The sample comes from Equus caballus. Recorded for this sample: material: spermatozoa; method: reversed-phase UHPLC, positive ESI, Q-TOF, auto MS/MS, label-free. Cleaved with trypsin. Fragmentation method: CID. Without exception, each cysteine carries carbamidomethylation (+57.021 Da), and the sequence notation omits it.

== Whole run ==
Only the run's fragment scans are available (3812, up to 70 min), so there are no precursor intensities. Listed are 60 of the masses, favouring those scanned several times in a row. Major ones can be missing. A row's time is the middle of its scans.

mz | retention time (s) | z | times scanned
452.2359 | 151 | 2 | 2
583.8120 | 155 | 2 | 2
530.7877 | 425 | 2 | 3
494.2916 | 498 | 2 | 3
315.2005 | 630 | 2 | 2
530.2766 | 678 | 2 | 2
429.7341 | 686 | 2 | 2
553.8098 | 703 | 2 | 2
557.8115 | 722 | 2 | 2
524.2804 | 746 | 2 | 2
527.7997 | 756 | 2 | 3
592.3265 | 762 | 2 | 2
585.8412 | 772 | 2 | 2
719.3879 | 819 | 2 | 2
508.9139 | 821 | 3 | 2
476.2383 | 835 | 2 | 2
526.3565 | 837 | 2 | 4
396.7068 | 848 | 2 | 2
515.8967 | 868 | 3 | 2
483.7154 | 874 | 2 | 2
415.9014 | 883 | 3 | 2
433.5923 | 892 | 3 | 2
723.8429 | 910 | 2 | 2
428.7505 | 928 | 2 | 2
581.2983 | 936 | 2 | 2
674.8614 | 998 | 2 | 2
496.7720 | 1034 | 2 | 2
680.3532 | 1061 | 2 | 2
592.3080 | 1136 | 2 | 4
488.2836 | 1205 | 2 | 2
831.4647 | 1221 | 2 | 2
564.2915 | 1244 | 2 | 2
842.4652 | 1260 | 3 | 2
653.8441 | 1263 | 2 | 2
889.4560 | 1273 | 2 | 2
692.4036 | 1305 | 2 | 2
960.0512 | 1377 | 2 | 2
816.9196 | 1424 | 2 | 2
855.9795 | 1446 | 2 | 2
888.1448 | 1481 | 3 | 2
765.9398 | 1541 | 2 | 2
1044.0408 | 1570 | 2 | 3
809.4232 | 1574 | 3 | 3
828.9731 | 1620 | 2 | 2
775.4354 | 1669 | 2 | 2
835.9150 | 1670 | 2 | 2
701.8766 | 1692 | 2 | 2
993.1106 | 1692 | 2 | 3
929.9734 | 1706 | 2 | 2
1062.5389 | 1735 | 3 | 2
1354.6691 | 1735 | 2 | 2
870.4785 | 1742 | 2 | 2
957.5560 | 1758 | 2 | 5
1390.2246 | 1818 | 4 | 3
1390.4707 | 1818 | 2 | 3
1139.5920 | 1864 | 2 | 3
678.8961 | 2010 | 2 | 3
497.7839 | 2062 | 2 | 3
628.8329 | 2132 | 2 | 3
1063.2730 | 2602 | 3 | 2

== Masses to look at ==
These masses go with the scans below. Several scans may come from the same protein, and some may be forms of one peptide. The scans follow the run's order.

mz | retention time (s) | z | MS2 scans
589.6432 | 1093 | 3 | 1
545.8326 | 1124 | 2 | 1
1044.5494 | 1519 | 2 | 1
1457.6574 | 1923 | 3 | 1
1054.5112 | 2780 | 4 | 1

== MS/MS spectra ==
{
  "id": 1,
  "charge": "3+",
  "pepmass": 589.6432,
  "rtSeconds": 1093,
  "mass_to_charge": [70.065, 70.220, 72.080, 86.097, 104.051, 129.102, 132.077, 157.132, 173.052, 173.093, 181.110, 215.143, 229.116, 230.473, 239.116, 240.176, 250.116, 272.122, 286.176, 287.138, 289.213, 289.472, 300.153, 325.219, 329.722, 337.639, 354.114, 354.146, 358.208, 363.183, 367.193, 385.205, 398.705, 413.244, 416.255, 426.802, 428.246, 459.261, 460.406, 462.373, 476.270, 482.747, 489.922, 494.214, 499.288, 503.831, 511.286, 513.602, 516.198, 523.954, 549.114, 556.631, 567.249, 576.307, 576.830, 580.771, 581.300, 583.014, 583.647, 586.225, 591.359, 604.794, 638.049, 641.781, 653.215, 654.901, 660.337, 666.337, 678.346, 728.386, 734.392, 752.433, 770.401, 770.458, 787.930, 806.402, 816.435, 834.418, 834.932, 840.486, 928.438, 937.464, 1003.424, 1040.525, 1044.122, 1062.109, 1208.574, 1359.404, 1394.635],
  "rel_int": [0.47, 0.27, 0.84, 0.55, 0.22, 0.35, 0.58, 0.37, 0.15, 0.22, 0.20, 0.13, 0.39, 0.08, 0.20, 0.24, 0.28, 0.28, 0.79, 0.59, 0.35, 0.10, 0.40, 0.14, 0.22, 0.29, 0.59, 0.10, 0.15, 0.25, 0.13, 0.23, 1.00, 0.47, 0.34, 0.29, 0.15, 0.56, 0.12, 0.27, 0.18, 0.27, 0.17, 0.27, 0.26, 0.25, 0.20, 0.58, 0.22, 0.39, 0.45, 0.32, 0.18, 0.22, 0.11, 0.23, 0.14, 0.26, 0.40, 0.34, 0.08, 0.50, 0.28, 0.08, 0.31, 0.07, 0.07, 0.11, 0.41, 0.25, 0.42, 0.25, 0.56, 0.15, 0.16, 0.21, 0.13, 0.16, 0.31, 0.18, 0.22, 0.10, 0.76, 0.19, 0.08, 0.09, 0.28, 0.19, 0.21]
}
Sequence: VEAIKDALMAHELGNR
Match probability: 99%
From: Delta-aminolevulinic acid dehydratase (ALAD, A0A9L0RDT1)
Peaks accounted for: Imm-V 72.080; Imm-L/I 86.097; Imm-M 104.051; b2 229.116; b3 300.153; y6^2 363.183; y7^2 398.705; b4 413.244; int AIKD 428.246; y4 459.261; y14^3 513.602; b11-H2O^2 581.300; p-H2O^3 583.647; y11-H2O^2 604.794; y13^2 734.392; y15^2 834.418; b8 840.486; y9 1040.525; y11-H2O 1208.574

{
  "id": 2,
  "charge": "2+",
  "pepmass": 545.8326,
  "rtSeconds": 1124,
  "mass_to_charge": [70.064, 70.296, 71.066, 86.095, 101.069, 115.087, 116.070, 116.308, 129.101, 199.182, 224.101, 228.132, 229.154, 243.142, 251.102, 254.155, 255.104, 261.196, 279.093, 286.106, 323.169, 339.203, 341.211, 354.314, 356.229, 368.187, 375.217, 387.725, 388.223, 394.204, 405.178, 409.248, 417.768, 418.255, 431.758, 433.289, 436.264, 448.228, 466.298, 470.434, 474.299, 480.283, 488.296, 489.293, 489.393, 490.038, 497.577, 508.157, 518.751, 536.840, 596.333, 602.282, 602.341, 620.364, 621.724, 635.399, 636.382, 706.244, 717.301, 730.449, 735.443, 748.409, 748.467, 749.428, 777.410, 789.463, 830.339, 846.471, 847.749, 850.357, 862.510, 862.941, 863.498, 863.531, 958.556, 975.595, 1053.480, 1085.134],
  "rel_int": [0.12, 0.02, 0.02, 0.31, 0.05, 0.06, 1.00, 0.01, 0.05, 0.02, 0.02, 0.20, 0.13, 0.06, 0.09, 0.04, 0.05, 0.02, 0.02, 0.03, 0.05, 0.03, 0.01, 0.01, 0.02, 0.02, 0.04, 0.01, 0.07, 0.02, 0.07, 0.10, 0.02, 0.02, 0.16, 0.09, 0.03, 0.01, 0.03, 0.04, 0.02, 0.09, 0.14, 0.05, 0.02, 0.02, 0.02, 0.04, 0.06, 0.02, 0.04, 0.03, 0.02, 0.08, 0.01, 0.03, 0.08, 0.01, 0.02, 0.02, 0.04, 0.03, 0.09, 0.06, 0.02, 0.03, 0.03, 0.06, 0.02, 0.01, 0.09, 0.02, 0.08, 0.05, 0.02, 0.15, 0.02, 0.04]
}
Sequence: INKPPQALLP
Match probability: 99%
From: Beta-defensin 136 (F6VL80)
Peaks accounted for: Imm-P 70.064; Imm-P isotope 71.066; Imm-L/I 86.095; Imm-Q 101.069; y1 116.070; b2 228.132; y2 229.154; int NK 243.142; int PPQ 323.169; b3-NH3 339.203; b3 356.229; b7^2 375.217; int PPQA 394.204; b8^2 431.758; b9^2 488.296; y9^2 489.293; y7 735.443; b7 749.428; b8 862.510; y8 863.531; b9 975.595

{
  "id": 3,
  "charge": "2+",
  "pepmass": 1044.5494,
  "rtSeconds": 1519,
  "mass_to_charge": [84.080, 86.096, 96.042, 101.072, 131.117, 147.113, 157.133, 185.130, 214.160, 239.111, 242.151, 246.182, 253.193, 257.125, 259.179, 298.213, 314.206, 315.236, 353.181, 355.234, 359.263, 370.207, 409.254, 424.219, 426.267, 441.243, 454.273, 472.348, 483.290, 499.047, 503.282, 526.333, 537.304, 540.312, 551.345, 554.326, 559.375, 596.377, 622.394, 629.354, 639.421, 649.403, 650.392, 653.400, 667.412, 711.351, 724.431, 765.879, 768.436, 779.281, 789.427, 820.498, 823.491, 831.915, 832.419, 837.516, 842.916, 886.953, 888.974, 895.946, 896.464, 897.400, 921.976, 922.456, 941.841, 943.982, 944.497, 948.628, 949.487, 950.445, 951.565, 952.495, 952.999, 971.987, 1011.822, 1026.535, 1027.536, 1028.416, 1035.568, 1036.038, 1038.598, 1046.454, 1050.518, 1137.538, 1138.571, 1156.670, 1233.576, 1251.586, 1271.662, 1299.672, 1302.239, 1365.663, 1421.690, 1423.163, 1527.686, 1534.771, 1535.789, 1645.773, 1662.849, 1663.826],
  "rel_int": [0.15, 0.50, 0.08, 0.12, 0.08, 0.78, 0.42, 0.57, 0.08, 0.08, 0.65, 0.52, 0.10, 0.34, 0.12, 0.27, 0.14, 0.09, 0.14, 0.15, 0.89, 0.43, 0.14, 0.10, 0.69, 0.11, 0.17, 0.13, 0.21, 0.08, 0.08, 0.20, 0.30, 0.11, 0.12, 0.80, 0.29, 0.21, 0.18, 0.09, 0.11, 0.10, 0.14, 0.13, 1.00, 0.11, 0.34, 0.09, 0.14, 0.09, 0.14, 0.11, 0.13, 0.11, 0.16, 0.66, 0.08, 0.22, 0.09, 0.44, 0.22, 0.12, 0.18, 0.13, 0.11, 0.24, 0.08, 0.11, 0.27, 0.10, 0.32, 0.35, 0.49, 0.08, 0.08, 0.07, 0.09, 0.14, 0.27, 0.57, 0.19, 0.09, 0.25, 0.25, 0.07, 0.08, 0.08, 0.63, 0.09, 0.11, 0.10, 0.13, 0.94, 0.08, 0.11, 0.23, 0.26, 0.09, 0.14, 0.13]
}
Sequence: AILQQLGLNSTCDDSILVK
Match probability: 99%
From: hexokinase (HK1, A0A3Q2H007)
Peaks accounted for: Imm-K-NH3 84.080; Imm-L/I 86.096; Imm-Q 101.072; y1 147.113; a2 157.133; b2 185.130; int LQ 242.151; y2 246.182; int QQ 257.125; b3 298.213; int SIL 314.206; int ILQ 355.234; y3 359.263; int LQQ 370.207; b4 426.267; y4 472.348; int ILQQ 483.290; a5 526.333; b5-NH3 537.304; b5 554.326; y5 559.375; a6 639.421; b6-H2O 649.403; b6-NH3 650.392; b6 667.412; y13^2 711.351; b7 724.431; y7 789.427; b8-NH3 820.498; y15^2 831.915; y15^2 isotope 832.419; b8 837.516; y16-H2O^2 886.953; y16^2 895.946; y17-NH3^2 943.982; b9 951.565; y17^2 952.495; y17^2 isotope 952.999; p-H2O^2 1035.568; p-NH3^2 1036.038; b10 1038.598; y9 1050.518; y10 1137.538; y11-H2O 1233.576; y11 1251.586; b12 1299.672; y13 1421.690; y14 1534.771; y15 1662.849

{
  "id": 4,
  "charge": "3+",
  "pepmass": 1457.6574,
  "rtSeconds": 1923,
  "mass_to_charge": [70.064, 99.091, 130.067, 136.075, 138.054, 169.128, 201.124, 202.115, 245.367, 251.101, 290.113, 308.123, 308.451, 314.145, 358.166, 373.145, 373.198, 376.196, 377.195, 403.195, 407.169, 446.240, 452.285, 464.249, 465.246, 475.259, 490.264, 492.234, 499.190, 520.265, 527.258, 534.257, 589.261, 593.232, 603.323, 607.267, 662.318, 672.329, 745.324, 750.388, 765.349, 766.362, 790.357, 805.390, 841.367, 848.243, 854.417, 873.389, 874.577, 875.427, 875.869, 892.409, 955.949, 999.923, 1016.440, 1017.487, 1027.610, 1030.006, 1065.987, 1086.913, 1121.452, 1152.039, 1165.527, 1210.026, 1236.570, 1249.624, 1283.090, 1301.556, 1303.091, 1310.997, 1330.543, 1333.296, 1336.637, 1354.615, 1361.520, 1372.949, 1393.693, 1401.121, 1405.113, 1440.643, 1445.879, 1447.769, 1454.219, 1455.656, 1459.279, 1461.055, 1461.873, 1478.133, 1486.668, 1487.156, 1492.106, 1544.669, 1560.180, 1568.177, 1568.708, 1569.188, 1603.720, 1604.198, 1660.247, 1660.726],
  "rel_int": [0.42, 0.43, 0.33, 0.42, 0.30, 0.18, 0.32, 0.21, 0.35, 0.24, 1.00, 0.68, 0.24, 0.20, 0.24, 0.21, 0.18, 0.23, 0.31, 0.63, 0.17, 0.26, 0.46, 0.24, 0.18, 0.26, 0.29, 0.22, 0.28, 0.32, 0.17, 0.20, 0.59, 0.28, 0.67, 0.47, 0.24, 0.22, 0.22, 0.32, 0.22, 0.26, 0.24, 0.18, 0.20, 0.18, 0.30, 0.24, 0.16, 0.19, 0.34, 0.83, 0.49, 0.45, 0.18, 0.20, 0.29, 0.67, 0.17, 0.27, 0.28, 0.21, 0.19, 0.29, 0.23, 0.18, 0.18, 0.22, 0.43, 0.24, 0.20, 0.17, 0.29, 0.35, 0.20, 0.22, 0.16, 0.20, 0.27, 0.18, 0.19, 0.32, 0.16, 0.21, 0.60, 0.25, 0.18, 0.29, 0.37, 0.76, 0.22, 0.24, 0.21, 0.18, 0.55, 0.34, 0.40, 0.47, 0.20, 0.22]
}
Sequence: GYSLADWVCLAYYTSGFNTAAVDHEADGSTNNGIFQVNSR
Match probability: 90%
From: Sperm acrosome membrane-associated protein 3 (SPACA3, F7AAD0)
Peaks accounted for: Imm-Y 136.075; b3-H2O 290.113; b3 308.123; y3 376.196; b4-H2O 403.195; int GIFQ 446.240; y4 475.259; b6-H2O 589.261; y5 603.323; b6 607.267; y6 750.388; b8 892.409; y20^2 1065.987; y22^2 1152.039; b10 1165.527; b11 1236.570; y11 1249.624; y12 1336.637; y26^2 1354.615; y13 1393.693; y28-NH3^2 1478.133; y28^2 1486.668; b13-H2O 1544.669; y29^2 1568.177; y30^2 1603.720; y31^2 1660.247; b31-NH3^2 1660.726

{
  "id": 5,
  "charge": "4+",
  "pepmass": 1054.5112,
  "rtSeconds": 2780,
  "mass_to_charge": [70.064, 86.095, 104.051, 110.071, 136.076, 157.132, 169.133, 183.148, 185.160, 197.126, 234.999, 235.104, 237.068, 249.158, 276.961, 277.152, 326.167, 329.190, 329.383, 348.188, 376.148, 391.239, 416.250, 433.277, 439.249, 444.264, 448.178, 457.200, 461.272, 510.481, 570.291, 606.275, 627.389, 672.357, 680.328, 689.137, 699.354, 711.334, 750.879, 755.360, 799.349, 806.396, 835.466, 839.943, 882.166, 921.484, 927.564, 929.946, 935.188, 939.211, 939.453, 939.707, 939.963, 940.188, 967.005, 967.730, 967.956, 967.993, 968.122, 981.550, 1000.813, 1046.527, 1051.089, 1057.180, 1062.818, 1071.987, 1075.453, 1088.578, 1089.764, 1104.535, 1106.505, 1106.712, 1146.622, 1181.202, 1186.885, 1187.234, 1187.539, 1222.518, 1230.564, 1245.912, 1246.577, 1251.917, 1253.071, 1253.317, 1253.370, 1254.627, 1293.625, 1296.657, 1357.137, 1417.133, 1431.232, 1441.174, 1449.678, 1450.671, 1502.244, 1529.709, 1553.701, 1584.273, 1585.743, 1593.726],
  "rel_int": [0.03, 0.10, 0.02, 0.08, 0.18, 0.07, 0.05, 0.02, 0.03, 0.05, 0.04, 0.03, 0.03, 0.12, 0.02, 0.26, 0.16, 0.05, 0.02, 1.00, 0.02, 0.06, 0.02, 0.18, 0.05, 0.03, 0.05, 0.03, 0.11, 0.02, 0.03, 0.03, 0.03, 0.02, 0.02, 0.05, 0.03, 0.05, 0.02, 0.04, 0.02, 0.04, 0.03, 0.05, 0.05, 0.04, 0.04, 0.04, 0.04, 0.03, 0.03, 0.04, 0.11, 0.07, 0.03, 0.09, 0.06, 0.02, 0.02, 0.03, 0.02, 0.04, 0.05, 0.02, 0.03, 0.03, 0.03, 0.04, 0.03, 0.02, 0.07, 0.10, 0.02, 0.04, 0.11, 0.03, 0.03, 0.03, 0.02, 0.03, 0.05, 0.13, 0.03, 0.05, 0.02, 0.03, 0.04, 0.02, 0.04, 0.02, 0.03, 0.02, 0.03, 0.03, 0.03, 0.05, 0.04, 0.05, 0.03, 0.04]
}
Sequence: IYAIPVEIMQGTGEELFDHIVSCISDFLDYMGIKGPR at M+1
Match probability: 60%
Alternative assignments: IYAIPVEIMQ[Deamidated]GTGEELFDHIVSCISDFLDYMGIKGPR, 25%
Either deamidation, or the instrument picked a heavier isotope.
From: hexokinase (HK1, A0A3Q2H007)
Peaks accounted for under the best match: Imm-P 70.064; Imm-L/I 86.095; Imm-M 104.051; Imm-H 110.071; Imm-Y 136.076; int PV-CO 169.133; int PV 197.126; int YA 235.104; a2 249.158; b2 277.152; int PVE 326.167; y3 329.190; b3 348.188; a4 433.277; int IPVE 439.249; int SCIS 448.178; b4 461.272; int PVEIM 570.291; y6 627.389; y14^2 806.396; y8 921.484; y16^2 929.946; y19^2 1104.535; y33^3 1251.917; b23-NH3^2 1293.625; y11 1296.657; y25-NH3^2 1441.174; y25^2 1449.678; b26-H2O^2 1450.671

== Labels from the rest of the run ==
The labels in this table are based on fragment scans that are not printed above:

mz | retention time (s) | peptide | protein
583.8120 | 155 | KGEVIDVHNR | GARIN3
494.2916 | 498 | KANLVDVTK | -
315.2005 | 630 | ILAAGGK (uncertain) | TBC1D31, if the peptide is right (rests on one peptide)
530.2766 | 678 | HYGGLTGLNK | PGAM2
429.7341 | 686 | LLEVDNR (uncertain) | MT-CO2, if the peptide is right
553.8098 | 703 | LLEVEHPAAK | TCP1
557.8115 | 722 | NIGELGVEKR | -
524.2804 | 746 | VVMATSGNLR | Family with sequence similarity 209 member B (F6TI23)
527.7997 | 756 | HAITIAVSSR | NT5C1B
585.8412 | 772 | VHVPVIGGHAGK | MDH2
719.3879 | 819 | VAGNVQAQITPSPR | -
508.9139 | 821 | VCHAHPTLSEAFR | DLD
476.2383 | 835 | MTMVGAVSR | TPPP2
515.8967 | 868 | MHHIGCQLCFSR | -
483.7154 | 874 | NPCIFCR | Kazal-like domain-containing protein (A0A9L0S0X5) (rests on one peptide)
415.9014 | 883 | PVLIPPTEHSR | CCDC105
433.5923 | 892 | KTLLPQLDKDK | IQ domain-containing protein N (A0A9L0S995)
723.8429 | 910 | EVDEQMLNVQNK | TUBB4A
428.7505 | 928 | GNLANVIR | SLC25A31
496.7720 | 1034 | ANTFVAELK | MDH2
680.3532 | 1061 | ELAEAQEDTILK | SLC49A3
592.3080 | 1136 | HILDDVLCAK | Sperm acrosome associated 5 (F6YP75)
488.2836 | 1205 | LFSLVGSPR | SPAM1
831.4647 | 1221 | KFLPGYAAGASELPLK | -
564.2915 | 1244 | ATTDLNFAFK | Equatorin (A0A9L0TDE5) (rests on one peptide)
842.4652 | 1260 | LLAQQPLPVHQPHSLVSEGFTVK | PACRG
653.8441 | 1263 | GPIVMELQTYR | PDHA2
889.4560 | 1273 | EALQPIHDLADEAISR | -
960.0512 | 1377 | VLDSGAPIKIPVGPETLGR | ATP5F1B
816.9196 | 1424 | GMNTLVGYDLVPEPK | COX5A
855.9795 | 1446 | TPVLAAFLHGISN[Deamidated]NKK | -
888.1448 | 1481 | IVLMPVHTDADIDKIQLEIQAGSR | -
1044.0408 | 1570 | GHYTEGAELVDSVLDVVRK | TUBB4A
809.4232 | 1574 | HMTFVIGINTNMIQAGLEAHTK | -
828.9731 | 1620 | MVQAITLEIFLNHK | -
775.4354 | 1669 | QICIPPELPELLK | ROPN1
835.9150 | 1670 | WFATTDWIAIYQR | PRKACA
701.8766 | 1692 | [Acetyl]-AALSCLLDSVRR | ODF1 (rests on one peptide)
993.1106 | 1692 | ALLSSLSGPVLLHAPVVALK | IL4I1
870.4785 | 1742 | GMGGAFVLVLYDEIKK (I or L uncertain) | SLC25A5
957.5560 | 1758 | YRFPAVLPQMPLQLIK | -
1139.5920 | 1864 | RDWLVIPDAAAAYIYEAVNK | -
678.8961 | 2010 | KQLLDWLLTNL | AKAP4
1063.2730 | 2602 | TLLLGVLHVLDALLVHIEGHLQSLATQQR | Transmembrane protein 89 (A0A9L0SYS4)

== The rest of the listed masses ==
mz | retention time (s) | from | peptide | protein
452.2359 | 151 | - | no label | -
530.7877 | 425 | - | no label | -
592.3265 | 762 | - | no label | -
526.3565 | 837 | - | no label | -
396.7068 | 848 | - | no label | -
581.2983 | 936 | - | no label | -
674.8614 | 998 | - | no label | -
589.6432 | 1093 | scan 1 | VEAIKDALMAHELGNR | ALAD
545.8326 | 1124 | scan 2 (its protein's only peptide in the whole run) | INKPPQALLP | Beta-defensin 136 (F6VL80) (rests on one peptide)
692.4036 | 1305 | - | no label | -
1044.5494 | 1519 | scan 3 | AILQQLGLNSTCDDSILVK | HK1
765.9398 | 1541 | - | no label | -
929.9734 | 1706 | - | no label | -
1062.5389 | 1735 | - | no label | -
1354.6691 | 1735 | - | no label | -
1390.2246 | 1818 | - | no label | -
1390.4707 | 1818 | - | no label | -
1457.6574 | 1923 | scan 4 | GYSLADWVCLAYYTSGFNTAAVDHEADGSTNNGIFQVNSR | SPACA3
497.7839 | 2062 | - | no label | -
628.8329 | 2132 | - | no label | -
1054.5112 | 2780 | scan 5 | IYAIPVEIMQGTGEELFDHIVSCISDFLDYMGIKGPR at M+1 (uncertain) | HK1

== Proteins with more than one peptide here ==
- Scans 3 and 5: 2 peptides of hexokinase (HK1, A0A3Q2H007). These scans cover residues 563-599 and 806-824 of its 919 residues.